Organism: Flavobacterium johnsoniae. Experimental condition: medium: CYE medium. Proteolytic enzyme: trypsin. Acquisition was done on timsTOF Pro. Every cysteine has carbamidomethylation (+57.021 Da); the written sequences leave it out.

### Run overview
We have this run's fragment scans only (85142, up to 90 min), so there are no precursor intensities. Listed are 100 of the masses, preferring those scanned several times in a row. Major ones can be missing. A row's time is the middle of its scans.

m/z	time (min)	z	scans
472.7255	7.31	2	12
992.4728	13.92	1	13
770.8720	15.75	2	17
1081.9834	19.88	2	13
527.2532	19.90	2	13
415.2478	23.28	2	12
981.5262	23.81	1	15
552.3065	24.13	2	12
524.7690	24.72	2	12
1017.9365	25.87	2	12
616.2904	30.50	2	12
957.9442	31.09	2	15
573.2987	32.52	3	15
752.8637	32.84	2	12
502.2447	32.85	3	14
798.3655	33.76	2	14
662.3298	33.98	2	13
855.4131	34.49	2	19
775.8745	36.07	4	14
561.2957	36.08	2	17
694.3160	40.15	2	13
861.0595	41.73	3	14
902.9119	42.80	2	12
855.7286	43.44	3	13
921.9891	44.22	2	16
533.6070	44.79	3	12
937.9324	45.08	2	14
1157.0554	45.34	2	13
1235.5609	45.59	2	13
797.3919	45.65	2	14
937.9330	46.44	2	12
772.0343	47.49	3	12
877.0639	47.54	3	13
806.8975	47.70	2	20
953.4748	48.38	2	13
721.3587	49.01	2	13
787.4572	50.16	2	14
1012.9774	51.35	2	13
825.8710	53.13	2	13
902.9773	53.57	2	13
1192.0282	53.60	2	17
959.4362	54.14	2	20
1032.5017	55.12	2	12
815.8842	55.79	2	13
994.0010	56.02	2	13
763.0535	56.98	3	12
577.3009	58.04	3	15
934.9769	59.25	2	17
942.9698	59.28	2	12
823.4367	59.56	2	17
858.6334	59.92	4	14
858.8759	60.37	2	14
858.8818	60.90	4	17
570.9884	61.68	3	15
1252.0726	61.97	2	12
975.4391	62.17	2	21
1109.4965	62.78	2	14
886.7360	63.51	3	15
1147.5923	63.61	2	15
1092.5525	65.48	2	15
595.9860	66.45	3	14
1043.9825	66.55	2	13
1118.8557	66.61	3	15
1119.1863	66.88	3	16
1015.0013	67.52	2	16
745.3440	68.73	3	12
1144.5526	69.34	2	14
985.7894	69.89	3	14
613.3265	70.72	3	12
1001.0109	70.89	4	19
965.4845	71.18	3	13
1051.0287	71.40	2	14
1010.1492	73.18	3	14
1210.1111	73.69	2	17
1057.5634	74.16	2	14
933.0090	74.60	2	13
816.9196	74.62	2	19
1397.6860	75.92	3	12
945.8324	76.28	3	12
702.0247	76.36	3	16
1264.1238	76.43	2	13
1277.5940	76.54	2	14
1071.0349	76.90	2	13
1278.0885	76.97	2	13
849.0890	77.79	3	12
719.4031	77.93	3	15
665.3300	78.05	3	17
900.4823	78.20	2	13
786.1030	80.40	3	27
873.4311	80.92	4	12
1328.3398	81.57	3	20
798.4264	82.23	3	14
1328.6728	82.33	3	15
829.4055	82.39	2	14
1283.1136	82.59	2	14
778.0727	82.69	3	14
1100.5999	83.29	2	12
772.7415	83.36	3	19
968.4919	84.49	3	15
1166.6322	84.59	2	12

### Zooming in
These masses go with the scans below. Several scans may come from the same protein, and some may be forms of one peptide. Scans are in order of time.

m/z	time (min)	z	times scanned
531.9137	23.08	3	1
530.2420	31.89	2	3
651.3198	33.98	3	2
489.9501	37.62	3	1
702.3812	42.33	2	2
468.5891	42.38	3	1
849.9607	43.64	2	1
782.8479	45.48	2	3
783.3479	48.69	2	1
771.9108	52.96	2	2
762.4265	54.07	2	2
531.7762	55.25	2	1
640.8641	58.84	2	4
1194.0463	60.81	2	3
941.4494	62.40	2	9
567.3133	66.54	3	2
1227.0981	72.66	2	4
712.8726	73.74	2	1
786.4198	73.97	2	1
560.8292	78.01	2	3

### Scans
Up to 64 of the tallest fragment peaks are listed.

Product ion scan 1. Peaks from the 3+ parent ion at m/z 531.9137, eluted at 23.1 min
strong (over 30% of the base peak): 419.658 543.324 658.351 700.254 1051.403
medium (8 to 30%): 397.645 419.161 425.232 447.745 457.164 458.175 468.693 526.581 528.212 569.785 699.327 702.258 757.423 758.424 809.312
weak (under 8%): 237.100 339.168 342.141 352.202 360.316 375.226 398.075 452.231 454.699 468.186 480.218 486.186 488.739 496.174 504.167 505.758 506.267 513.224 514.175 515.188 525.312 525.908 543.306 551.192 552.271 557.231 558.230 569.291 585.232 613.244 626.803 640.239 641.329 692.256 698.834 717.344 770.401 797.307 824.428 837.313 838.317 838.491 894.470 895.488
Assignments: {"y5": 543.324, "y6 +D": 658.351, "y7 +V": 757.423, "y8 +H": 894.470, "y8^2": 447.745, "y11^2 +GAD": 569.291, "y12^2 +D": 626.803, "y14^2 +GS": 698.834, "b4": 342.141, "b5 +D": 457.164, "b7 +GA": 585.232, "b8 +D": 700.254, "b9 +H": 837.313, "b9^2": 419.161, "b10^2 +V": 468.693, "b11 +D": 1051.403, "y5-H2O": 525.312, "y6-NH3": 641.329, "b3-H2O": 237.100, "b6-H2O": 496.174, "a7": 557.231, "precursor-H2O^3": 525.908, "b9+i": 838.317}
Likeliest peptide: QS(-h2o)GSDGADHVDPASLR (confidence 75%); QSGS(-h2o)DGADHVDPASLR (confidence 10%)
The peaks do not settle the modification site.
Protein: Iron complex outermembrane recepter protein (SAMN05444388_105210, A0A1M5P2F0)

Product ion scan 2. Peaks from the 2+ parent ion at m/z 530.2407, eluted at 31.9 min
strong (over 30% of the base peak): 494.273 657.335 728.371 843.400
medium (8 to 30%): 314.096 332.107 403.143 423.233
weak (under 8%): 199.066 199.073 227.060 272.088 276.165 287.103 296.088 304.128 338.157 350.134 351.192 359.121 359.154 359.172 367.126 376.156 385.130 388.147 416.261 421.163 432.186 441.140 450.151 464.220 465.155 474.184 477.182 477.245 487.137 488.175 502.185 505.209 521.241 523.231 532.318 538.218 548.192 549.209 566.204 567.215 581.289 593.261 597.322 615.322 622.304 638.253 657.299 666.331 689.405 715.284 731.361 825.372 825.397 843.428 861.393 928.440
Assignments: {"y2 +TR": 276.165, "y3 +F": 423.233, "y4 +A": 494.273, "y5 +Y": 657.335, "y6 +A": 728.371, "y7 +D": 843.400, "b3 +DTD": 332.107, "b4 +A": 403.143, "b5 +Y": 566.204, "y4-NH3": 477.245, "y7-H2O": 825.397, "y8-NH3^2": 464.220, "b2-H2O": 199.073, "b3-H2O": 314.096, "b4-H2O": 385.130, "b5-H2O": 548.192, "precursor-H2O^2": 521.241, "internal DAY": 350.134}
Likeliest peptide: DTDAYAFTR (confidence 99%)
Protein: Iron complex outermembrane recepter protein (SAMN05444388_105210, A0A1M5P2F0)

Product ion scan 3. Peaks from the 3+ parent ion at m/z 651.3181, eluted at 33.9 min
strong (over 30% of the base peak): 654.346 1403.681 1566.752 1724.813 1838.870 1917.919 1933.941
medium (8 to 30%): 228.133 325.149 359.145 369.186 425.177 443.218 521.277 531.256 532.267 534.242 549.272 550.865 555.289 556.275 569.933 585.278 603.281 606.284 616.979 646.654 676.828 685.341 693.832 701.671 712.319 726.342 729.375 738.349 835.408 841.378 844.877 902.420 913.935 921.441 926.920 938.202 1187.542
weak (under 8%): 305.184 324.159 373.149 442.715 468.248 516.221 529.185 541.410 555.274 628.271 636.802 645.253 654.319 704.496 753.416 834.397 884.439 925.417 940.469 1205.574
Assignments: {"y3 +GTK": 305.184, "y4 +Y": 468.248, "y5 +S": 555.274, "y6 +V": 654.346, "y7 +V": 753.416, "y11": 1205.574, "y13 +PT": 1403.681, "y14 +Y": 1566.752, "y15^2 +T": 834.397, "y16 +G": 1724.813, "y17 +N": 1838.870, "b2 +LN": 228.133, "b5 +GTY": 549.272, "b8 +PTH": 884.439, "b8^2": 442.715, "y13-NH3^2": 693.832, "b5-H2O": 531.256, "internal THEG": 425.177}
Likeliest peptide: LNGTYPTHEGEVVSYGTK (confidence 99%)
Protein: Probable membrane transporter protein (SAMN05444388_104268, A0A1M5MQH4)

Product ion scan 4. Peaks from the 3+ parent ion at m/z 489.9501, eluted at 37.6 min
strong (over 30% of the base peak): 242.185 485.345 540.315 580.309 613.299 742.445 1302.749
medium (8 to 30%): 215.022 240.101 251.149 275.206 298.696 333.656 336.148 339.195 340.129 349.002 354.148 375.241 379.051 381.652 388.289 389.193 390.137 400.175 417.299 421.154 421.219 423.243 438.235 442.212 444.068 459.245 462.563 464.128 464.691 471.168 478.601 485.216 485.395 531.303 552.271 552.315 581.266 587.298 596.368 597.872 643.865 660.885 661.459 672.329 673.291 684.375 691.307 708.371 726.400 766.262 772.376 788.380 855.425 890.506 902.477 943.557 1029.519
Assignments: {"y2 +KK": 275.206, "y3 +I": 388.289, "y4 +P": 485.345, "y6 +EQ": 742.445, "y9^2 +HSI": 540.315, "y11^2 +QL": 660.885, "b5": 613.299, "b6 +I": 726.400, "b7 +E": 855.425, "y5-NH3": 596.368, "y5-NH3^2": 298.696, "y9-H2O^2": 531.303, "y11-H2O": 1302.749, "b6-H2O": 708.371}
Likeliest peptide: FQLHSIEQPIKK (confidence 99%)
Protein: Mandelate racemase/muconate lactonizing enzyme, C-terminal domain protein (Fjoh_2788, A5FG57)

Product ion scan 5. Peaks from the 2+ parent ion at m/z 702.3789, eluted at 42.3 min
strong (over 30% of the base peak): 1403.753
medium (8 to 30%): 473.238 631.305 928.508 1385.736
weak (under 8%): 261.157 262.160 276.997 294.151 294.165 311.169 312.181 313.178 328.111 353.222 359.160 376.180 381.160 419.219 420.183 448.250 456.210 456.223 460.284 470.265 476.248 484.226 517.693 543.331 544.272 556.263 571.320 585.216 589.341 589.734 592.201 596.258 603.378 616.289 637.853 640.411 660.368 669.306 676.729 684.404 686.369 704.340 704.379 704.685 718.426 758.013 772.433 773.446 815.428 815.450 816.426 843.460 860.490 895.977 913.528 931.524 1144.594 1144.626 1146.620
Assignments: {"y2 +NK": 261.157, "y3 +D": 376.180, "y4 +P": 473.238, "y5 +A": 544.272, "y6 +S": 631.305, "y8 +LA": 815.428, "y9 +L": 928.508, "y11 +AF": 1146.620, "y12^2 +K": 637.853, "b4": 476.248, "b5 +L": 589.341, "b7 +LA": 773.446, "b8 +S": 860.490, "b9 +A": 931.524, "y3-NH3": 359.160, "y4-NH3": 456.210, "b3-H2O": 311.169, "b5-H2O": 571.320, "b6-H2O": 684.404, "b8-NH3": 843.460, "b9-H2O": 913.528, "precursor": 1403.753}
Likeliest peptide: EKAFLLASAPDNK (confidence 99%)
Protein: Iron complex outermembrane recepter protein (SAMN05444388_105210, A0A1M5P2F0)

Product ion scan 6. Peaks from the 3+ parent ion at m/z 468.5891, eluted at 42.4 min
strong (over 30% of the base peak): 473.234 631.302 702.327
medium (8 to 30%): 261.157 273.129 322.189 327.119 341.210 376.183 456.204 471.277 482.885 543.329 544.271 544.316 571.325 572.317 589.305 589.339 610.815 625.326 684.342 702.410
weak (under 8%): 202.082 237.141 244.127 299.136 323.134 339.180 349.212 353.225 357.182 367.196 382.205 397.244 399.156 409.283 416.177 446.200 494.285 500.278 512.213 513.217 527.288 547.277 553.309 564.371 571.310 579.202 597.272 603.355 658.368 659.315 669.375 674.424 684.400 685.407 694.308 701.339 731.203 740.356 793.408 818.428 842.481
The same neutral mass as scan 5, at another charge and at about the same time. The peaks in common include scan 5's b5, y2, y3, y4, y5 and y6.
Assignments: {"y2 +NK": 261.157, "y3 +D": 376.183, "y4 +P": 473.234, "y5 +A": 544.271, "y6 +S": 631.302, "b5": 589.339, "b6 +L": 702.410, "y2-NH3": 244.127, "y4-NH3": 456.204, "b5-H2O": 571.325, "b6-H2O": 684.400, "b8-H2O": 842.481, "a6": 674.424}
Likeliest peptide: EKAFLLASAPDNK (confidence 99%)
Protein: Iron complex outermembrane recepter protein (SAMN05444388_105210, A0A1M5P2F0)

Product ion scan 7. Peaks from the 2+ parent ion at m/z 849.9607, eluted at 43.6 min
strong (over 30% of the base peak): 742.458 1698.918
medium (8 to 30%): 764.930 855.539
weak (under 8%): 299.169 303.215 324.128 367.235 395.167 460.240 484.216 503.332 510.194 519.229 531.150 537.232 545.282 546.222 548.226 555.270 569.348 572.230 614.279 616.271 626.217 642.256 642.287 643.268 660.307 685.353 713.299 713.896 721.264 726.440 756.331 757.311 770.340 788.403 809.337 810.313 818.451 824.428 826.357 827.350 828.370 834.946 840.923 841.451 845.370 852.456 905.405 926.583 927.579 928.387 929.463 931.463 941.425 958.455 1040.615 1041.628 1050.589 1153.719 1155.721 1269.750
Assignments: {"y2 +KR": 303.215, "y4 +SI": 503.332, "y7 +PAA": 742.458, "y8 +I": 855.539, "y9 +A": 926.583, "y10 +N": 1040.615, "y11 +L": 1153.719, "y14^2 +GTD": 713.896, "b6": 546.222, "b9-H2O": 826.357, "b9-NH3": 827.350, "precursor-NH3^2": 841.451, "precursor": 1698.918, "internal LNA": 299.169}
Likeliest peptide: GNTGTDLNAIPAASIKR (confidence 99%)
Protein: Iron complex outermembrane recepter protein (SAMN05444388_105210, A0A1M5P2F0)

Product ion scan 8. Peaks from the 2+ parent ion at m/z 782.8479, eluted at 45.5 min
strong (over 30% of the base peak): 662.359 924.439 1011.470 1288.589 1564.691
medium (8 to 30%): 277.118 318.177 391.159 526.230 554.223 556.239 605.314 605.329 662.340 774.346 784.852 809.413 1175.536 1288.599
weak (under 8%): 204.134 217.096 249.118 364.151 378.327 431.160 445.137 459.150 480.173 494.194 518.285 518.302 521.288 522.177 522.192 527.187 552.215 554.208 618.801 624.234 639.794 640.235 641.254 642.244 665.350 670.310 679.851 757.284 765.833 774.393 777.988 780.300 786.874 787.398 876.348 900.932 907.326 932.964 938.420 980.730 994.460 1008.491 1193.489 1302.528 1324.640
Assignments: {"y2 +GK": 204.134, "y3 +N": 318.177, "y5 +TV": 518.285, "y6 +S": 605.329, "y7 +G": 662.340, "y8 +F": 809.413, "y9 +D": 924.439, "y10 +S": 1011.470, "y12 +NY": 1288.589, "b2 +FE": 277.118, "b3 +N": 391.159, "b4 +Y": 554.223, "b5 +S": 641.254, "b5-NH3": 624.234, "a4": 526.230, "precursor": 1564.691, "internal NYSD": 480.173}
Likeliest peptide: FENYSDFGSTVNGK (confidence 99%)
Protein: Iron complex outermembrane recepter protein (SAMN05444388_105210, A0A1M5P2F0)

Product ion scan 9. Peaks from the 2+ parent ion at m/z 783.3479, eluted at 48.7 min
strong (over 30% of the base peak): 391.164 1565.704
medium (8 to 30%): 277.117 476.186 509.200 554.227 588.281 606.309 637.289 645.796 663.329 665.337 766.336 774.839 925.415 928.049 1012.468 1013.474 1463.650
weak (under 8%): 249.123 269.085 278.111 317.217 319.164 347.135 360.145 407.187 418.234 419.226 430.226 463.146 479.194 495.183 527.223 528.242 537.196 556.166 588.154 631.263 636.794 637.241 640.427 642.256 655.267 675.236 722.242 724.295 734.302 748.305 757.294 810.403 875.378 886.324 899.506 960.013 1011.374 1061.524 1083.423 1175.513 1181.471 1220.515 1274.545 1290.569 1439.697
Relative to scan 8, this peptide measures about 1.00 Da heavier. Shared peaks include scan 8's b2, b3 and b4. Shifted by that mass: that scan's y7 to 663.329, y8 to 810.403, y10 to 1012.468.
Assignments: {"y3 +N(deam)GK": 319.164, "y4 +V": 418.234, "y6 +ST": 606.309, "y7 +G": 663.329, "y8 +F": 810.403, "y9 +D": 925.415, "y10 +S": 1012.468, "y11 +Y": 1175.513, "b2 +FE": 277.117, "b3 +N": 391.164, "b4 +Y": 554.227, "b4-NH3": 537.196, "b7-NH3": 886.324, "a2": 249.123, "precursor-NH3^2": 774.839, "y10+i": 1013.474}
Likeliest peptide: FENYSDFGSTVN(deam)GK (confidence 85%)
Protein: Iron complex outermembrane recepter protein (SAMN05444388_105210, A0A1M5P2F0)

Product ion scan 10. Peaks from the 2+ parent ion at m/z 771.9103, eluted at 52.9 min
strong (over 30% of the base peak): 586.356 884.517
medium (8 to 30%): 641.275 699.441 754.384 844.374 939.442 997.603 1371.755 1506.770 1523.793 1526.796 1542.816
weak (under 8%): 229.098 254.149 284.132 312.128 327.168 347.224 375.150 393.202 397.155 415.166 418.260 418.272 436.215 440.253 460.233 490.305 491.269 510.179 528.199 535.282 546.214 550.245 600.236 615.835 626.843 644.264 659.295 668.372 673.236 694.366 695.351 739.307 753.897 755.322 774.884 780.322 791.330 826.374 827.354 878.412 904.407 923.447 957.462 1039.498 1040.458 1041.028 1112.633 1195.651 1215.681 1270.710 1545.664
Relative to scan 7, this peptide measures about 156.10 Da lighter. Recurring here: that scan's b6. Moved by the same mass: scan 7's y4 to 347.224 (y3 here), y7 to 586.356 (y6 here), y8 to 699.441 (y7 here), y10 to 884.517 (y9 here), y11 to 997.603 (y10 here).
Assignments: {"y3 +SIK": 347.224, "y4 +A": 418.272, "y6 +PA": 586.356, "y7 +I": 699.441, "y9 +NA": 884.517, "y10 +L": 997.603, "y11 +D": 1112.633, "y13 +GT": 1270.710, "y14 +T": 1371.755, "b6": 546.214, "b7 +L": 659.295, "b9 +NA": 844.374, "b10 +I": 957.462, "y10-H2O^2": 490.305, "y12-H2O": 1195.651, "y13-H2O^2": 626.843, "b4-H2O": 312.128, "b6-H2O": 528.199, "b8-H2O": 755.322, "b9-H2O": 826.374, "b9-NH3": 827.354, "b10-H2O": 939.442, "precursor": 1542.816, "internal PAAS": 327.168, "internal TGTD": 375.150, "internal PAASI": 440.253}
Likeliest peptide: GNTGTDLNAIPAASIK (confidence 99%)
Protein: Iron complex outermembrane recepter protein (SAMN05444388_105210, A0A1M5P2F0)

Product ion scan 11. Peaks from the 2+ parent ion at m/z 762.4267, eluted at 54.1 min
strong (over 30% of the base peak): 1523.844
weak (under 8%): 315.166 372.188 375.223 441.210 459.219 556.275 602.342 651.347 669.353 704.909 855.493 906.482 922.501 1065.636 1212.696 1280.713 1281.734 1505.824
Assignments: {"y3 +VEK": 375.223, "y5 +NI": 602.342, "y8 +PGV": 855.493, "y10 +PL": 1065.636, "y13 +AGS": 1280.713, "y14^2 +K": 704.909, "b3 +DKA": 315.166, "b4 +G": 372.188, "b5 +S": 459.219, "b6 +P": 556.275, "b7 +L": 669.353, "b10 +PGV": 922.501, "b5-H2O": 441.210, "b7-H2O": 651.347, "precursor": 1523.844}
Likeliest peptide: DKAGSPLPGVNIVEK (confidence 99%)
Protein: Iron complex outermembrane recepter protein (SAMN05444388_105210, A0A1M5P2F0)

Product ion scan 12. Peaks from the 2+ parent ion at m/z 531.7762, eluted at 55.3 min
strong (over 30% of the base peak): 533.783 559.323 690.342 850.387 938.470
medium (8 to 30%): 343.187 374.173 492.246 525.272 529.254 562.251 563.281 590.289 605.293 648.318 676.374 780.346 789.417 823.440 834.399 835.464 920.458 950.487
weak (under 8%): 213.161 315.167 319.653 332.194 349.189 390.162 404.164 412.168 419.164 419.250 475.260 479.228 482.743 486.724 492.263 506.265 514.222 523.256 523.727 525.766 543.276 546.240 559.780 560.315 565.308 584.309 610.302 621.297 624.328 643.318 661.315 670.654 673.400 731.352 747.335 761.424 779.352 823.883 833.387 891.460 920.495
Assignments: {"y3 +IMR": 419.250, "y5 +DN": 648.318, "y6 +M": 779.352, "y7 +A": 850.387, "b2 +VI": 213.161, "y7-NH3": 833.387, "precursor-NH3^2": 523.256}
Likeliest peptide: VIAMDNIMR (confidence 95%)
Protein: Probable membrane transporter protein (SAMN05444388_104268, A0A1M5MQH4)

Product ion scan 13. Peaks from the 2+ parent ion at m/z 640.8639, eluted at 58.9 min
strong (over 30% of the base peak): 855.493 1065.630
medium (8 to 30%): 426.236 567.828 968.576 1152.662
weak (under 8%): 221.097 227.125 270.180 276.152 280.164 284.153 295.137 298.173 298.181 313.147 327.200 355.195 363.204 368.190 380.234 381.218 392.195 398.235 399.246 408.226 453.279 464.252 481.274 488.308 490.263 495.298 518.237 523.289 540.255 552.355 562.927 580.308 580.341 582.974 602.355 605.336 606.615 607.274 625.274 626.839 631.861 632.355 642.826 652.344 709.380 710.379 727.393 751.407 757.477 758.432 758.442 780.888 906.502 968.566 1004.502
Against scan 11, the neutral mass is about 243.13 Da lighter. Recurring here: that scan's y5, y8 and y10. Shifted by that mass: scan 11's b6 to 313.147 (b4 here), b7 to 426.236 (b5 here).
Assignments: {"y2 +EK": 276.152, "y4 +IV": 488.308, "y5 +N": 602.355, "y7 +GV": 758.442, "y8 +P": 855.493, "y9 +L": 968.576, "y10 +P": 1065.630, "y11 +S": 1152.662, "y12^2 +G": 605.336, "b4": 313.147, "b5 +L": 426.236, "b6 +P": 523.289, "b7 +G": 580.308, "b10 +VNI": 906.502, "y11-H2O^2": 567.828, "b4-H2O": 295.137, "b5-H2O": 408.226, "precursor-H2O^2": 631.861, "precursor-NH3^2": 632.355, "internal VNI": 327.200, "internal GSPL": 355.195, "internal PGVN": 368.190, "internal PGVNI": 481.274, "internal PGVNIV": 580.341}
Likeliest peptide: AGSPLPGVNIVEK (confidence 99%)
Protein: Iron complex outermembrane recepter protein (SAMN05444388_105210, A0A1M5P2F0)

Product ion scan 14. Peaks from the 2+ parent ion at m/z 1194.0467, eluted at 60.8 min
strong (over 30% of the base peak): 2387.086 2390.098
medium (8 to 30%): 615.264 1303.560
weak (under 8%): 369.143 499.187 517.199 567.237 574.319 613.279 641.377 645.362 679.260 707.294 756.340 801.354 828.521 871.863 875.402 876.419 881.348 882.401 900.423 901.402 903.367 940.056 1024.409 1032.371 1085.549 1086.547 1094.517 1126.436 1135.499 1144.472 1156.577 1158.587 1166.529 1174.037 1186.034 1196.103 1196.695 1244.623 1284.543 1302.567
Assignments: nothing assigned
Likeliest peptide: no peptide assigned

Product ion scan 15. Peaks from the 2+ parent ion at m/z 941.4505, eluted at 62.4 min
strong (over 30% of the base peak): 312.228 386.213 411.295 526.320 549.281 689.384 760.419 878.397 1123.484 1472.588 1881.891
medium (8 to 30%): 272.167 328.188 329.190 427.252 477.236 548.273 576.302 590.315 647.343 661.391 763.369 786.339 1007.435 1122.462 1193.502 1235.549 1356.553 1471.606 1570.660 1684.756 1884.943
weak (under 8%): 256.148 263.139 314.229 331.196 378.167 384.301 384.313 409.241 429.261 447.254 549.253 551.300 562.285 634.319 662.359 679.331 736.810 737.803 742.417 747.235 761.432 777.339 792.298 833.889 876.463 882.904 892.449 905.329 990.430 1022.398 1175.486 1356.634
Assignments: {"y2 +PR": 272.167, "y3 +N": 386.213, "y4 +Y": 549.281, "y6 +DV": 763.369, "y7 +D": 878.397, "y8 +E": 1007.435, "y9 +D": 1122.462, "y10 +A": 1193.502, "y11 +Y": 1356.553, "y13 +VD": 1570.660, "b3 +VVL": 312.228, "b4 +V": 411.295, "b5 +D": 526.320, "b6 +Y": 689.384, "b7 +A": 760.419, "y10-H2O": 1175.486, "y15-H2O^2": 882.904, "b7-H2O": 742.417, "a6": 661.391, "internal VY": 263.139, "internal LVD": 328.188, "internal VDY": 378.167, "internal VLVD": 427.252}
Likeliest peptide: VVLVDYADEDDVYNPR (confidence 99%)
Protein: Iron complex outermembrane recepter protein (SAMN05444388_105210, A0A1M5P2F0)

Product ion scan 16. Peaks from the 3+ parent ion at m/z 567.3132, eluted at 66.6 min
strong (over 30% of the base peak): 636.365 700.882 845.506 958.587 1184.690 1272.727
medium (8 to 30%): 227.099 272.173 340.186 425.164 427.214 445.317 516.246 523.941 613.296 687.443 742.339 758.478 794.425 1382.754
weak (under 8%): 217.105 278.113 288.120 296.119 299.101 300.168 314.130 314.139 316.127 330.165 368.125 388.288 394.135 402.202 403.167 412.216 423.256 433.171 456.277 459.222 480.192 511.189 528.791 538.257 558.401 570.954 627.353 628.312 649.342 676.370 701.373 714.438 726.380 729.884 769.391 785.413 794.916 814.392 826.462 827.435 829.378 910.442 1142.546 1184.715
Assignments: {"y3 +LKK": 388.288, "y4 +G": 445.317, "y5 +L": 558.401, "y6 +E": 687.443, "y7 +A": 758.478, "y8 +S": 845.506, "y8^2": 423.256, "y9 +L": 958.587, "y11 +PE": 1184.690, "y12^2 +S": 636.365, "y13^2 +E": 700.882, "b2 +IW": 300.168, "b4 +ES": 516.246, "b5 +P": 613.296, "b6 +E": 742.339, "b10": 1142.546, "y12-H2O^2": 627.353, "y13-H2O": 1382.754, "y14-NH3^2": 785.413, "a2": 272.173, "internal SAE": 288.120, "internal WE": 316.127, "internal ELS": 330.165, "internal PEL": 340.186}
Likeliest peptide: IWESPELSAELGLKK (confidence 99%)
Protein: 3-ketoacyl-CoA thiolase (Fjoh_3321, A5FEN3)

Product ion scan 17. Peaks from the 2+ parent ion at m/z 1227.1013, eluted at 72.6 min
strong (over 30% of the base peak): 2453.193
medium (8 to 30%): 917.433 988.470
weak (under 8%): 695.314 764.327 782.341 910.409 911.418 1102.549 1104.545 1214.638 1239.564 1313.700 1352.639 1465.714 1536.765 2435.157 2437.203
Assignments: {"y8": 917.433, "y9 +A": 988.470, "y11 +LL": 1214.638, "y12 +V": 1313.700, "b6": 695.314, "b7 +S": 782.341, "b9 +GA": 910.409, "b12 +TEV": 1239.564, "b13 +L": 1352.639, "b14 +L": 1465.714, "b15 +A": 1536.765, "b7-H2O": 764.327, "precursor": 2453.193, "b9+i": 911.418}
Likeliest peptide: FTNFNASGATEVLLAPNDSEVTR (confidence 90%)
Protein: Iron complex outermembrane recepter protein (SAMN05444388_105210, A0A1M5P2F0)

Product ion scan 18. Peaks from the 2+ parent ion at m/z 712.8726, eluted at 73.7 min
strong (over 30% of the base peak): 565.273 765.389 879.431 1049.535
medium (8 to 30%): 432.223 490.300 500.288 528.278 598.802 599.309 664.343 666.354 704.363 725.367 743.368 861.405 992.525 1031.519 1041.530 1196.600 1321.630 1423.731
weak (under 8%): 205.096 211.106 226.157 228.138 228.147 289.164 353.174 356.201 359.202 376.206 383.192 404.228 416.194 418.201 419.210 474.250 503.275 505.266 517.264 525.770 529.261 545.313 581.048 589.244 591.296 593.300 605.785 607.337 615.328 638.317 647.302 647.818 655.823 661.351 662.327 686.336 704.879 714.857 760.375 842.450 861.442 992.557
Assignments: nothing assigned
Likeliest peptide: no reliable match
Part of the spectrum fits: LNFGINTVFENR, 2+, precursor 712.37. Ions: y2 289.164, b4 432.223, y4 565.273, y5 664.343, y6 765.389, y7 879.431, y9 1049.535, y10 1196.600

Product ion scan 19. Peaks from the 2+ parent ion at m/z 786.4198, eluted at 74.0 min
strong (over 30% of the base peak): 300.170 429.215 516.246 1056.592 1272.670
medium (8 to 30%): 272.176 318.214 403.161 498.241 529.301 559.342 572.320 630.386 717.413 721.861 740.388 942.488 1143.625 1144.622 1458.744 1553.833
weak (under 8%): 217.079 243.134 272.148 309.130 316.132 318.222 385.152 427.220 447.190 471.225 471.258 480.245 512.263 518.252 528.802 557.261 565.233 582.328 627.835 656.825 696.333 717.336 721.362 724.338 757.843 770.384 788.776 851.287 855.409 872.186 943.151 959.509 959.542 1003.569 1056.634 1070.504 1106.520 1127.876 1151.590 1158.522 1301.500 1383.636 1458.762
Compared with scan 16, the neutral mass is about 128.09 Da lighter. Shared peaks include scan 16's b2 and b4. Shifted by that mass, divided by the ion's charge: scan 16's y6 to 559.342 (y5 here), y7 to 630.386 (y6 here), y8 to 717.413 (y7 here), y11 to 1056.592 (y10 here), y12^2 to 572.320 (y11^2 here).
Assignments: {"y5": 559.342, "y6 +A": 630.386, "y7 +S": 717.413, "y9 +EL": 959.542, "y10 +P": 1056.592, "y10^2": 528.802, "y11 +S": 1143.625, "y11^2": 572.320, "y12 +E": 1272.670, "y13 +W": 1458.744, "b2 +IW": 300.170, "b3 +E": 429.215, "b4 +S": 516.246, "y12-H2O^2": 627.835, "y13-NH3^2": 721.362, "b4-H2O": 498.241, "b6-H2O": 724.338, "a2": 272.176, "internal EL": 243.134, "internal WES-H2O": 385.152, "internal WES": 403.161, "internal SPEL": 427.220, "y13-NH3^2+i": 721.861, "y11+i": 1144.622}
Likeliest peptide: IWESPELSAELGLK (confidence 99%)
Protein: 3-ketoacyl-CoA thiolase (Fjoh_3321, A5FEN3)

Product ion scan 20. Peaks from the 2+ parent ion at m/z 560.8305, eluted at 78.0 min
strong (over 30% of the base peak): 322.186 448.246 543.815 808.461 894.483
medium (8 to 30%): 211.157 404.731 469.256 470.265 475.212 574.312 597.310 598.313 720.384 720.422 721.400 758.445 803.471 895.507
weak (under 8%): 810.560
Assignments: {"y2 +FR": 322.186, "y3 +F": 469.256, "y4 +Q": 597.310, "y7 +SPI": 894.483}
Likeliest peptide: LLSPIQFFR (confidence 99%)
Protein: Two component transcriptional regulator, LytTR family (SAMN05444388_11852, A0A1M5VMH0)

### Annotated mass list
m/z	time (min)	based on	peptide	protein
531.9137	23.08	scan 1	QS(-h2o)GSDGADHVDPASLR (site uncertain)	Iron complex outermembrane recepter protein (A0A1M5P2F0)
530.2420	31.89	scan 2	DTDAYAFTR	Iron complex outermembrane recepter protein (A0A1M5P2F0)
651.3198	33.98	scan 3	LNGTYPTHEGEVVSYGTK	Probable membrane transporter protein (A0A1M5MQH4)
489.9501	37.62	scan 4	FQLHSIEQPIKK	Mandelate racemase/muconate lactonizing enzyme, C-terminal domain protein (A5FG57)
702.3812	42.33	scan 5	EKAFLLASAPDNK	Iron complex outermembrane recepter protein (A0A1M5P2F0)
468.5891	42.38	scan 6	EKAFLLASAPDNK	Iron complex outermembrane recepter protein (A0A1M5P2F0)
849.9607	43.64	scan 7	GNTGTDLNAIPAASIKR	Iron complex outermembrane recepter protein (A0A1M5P2F0)
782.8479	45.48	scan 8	FENYSDFGSTVNGK	Iron complex outermembrane recepter protein (A0A1M5P2F0)
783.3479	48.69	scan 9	FENYSDFGSTVN(deam)GK	Iron complex outermembrane recepter protein (A0A1M5P2F0)
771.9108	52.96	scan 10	GNTGTDLNAIPAASIK	Iron complex outermembrane recepter protein (A0A1M5P2F0)
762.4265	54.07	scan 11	DKAGSPLPGVNIVEK	Iron complex outermembrane recepter protein (A0A1M5P2F0)
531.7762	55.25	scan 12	VIAMDNIMR	Probable membrane transporter protein (A0A1M5MQH4)
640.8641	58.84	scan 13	AGSPLPGVNIVEK	Iron complex outermembrane recepter protein (A0A1M5P2F0)
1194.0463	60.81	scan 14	unlabelled	-
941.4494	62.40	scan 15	VVLVDYADEDDVYNPR	Iron complex outermembrane recepter protein (A0A1M5P2F0)
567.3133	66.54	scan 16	IWESPELSAELGLKK	3-ketoacyl-CoA thiolase (A5FEN3)
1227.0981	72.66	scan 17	FTNFNASGATEVLLAPNDSEVTR	Iron complex outermembrane recepter protein (A0A1M5P2F0)
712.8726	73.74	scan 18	unlabelled	-
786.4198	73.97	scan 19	IWESPELSAELGLK	3-ketoacyl-CoA thiolase (A5FEN3)
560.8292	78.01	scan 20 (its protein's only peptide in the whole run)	LLSPIQFFR	Two component transcriptional regulator, LytTR family (A0A1M5VMH0) (rests on one peptide)

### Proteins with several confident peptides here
- Scans 1, 2, 5, 6, 7, 8, 9, 10, 11, 13, 15 and 17: 10 peptides of Iron complex outermembrane recepter protein (SAMN05444388_105210, A0A1M5P2F0). These scans cover residues 69-83, 192-207, 238-254, 409-417, 624-637, 672-694, 813-825 and 849-864 of its 928 residues.
- Scans 3 and 12: 2 peptides of Probable membrane transporter protein (SAMN05444388_104268, A0A1M5MQH4). These scans cover residues 139-156 and 184-192 of its 278 residues.
- Scans 16 and 19: 2 peptides of 3-ketoacyl-CoA thiolase (Fjoh_3321, A5FEN3). These scans cover residues 348-362 of its 426 residues.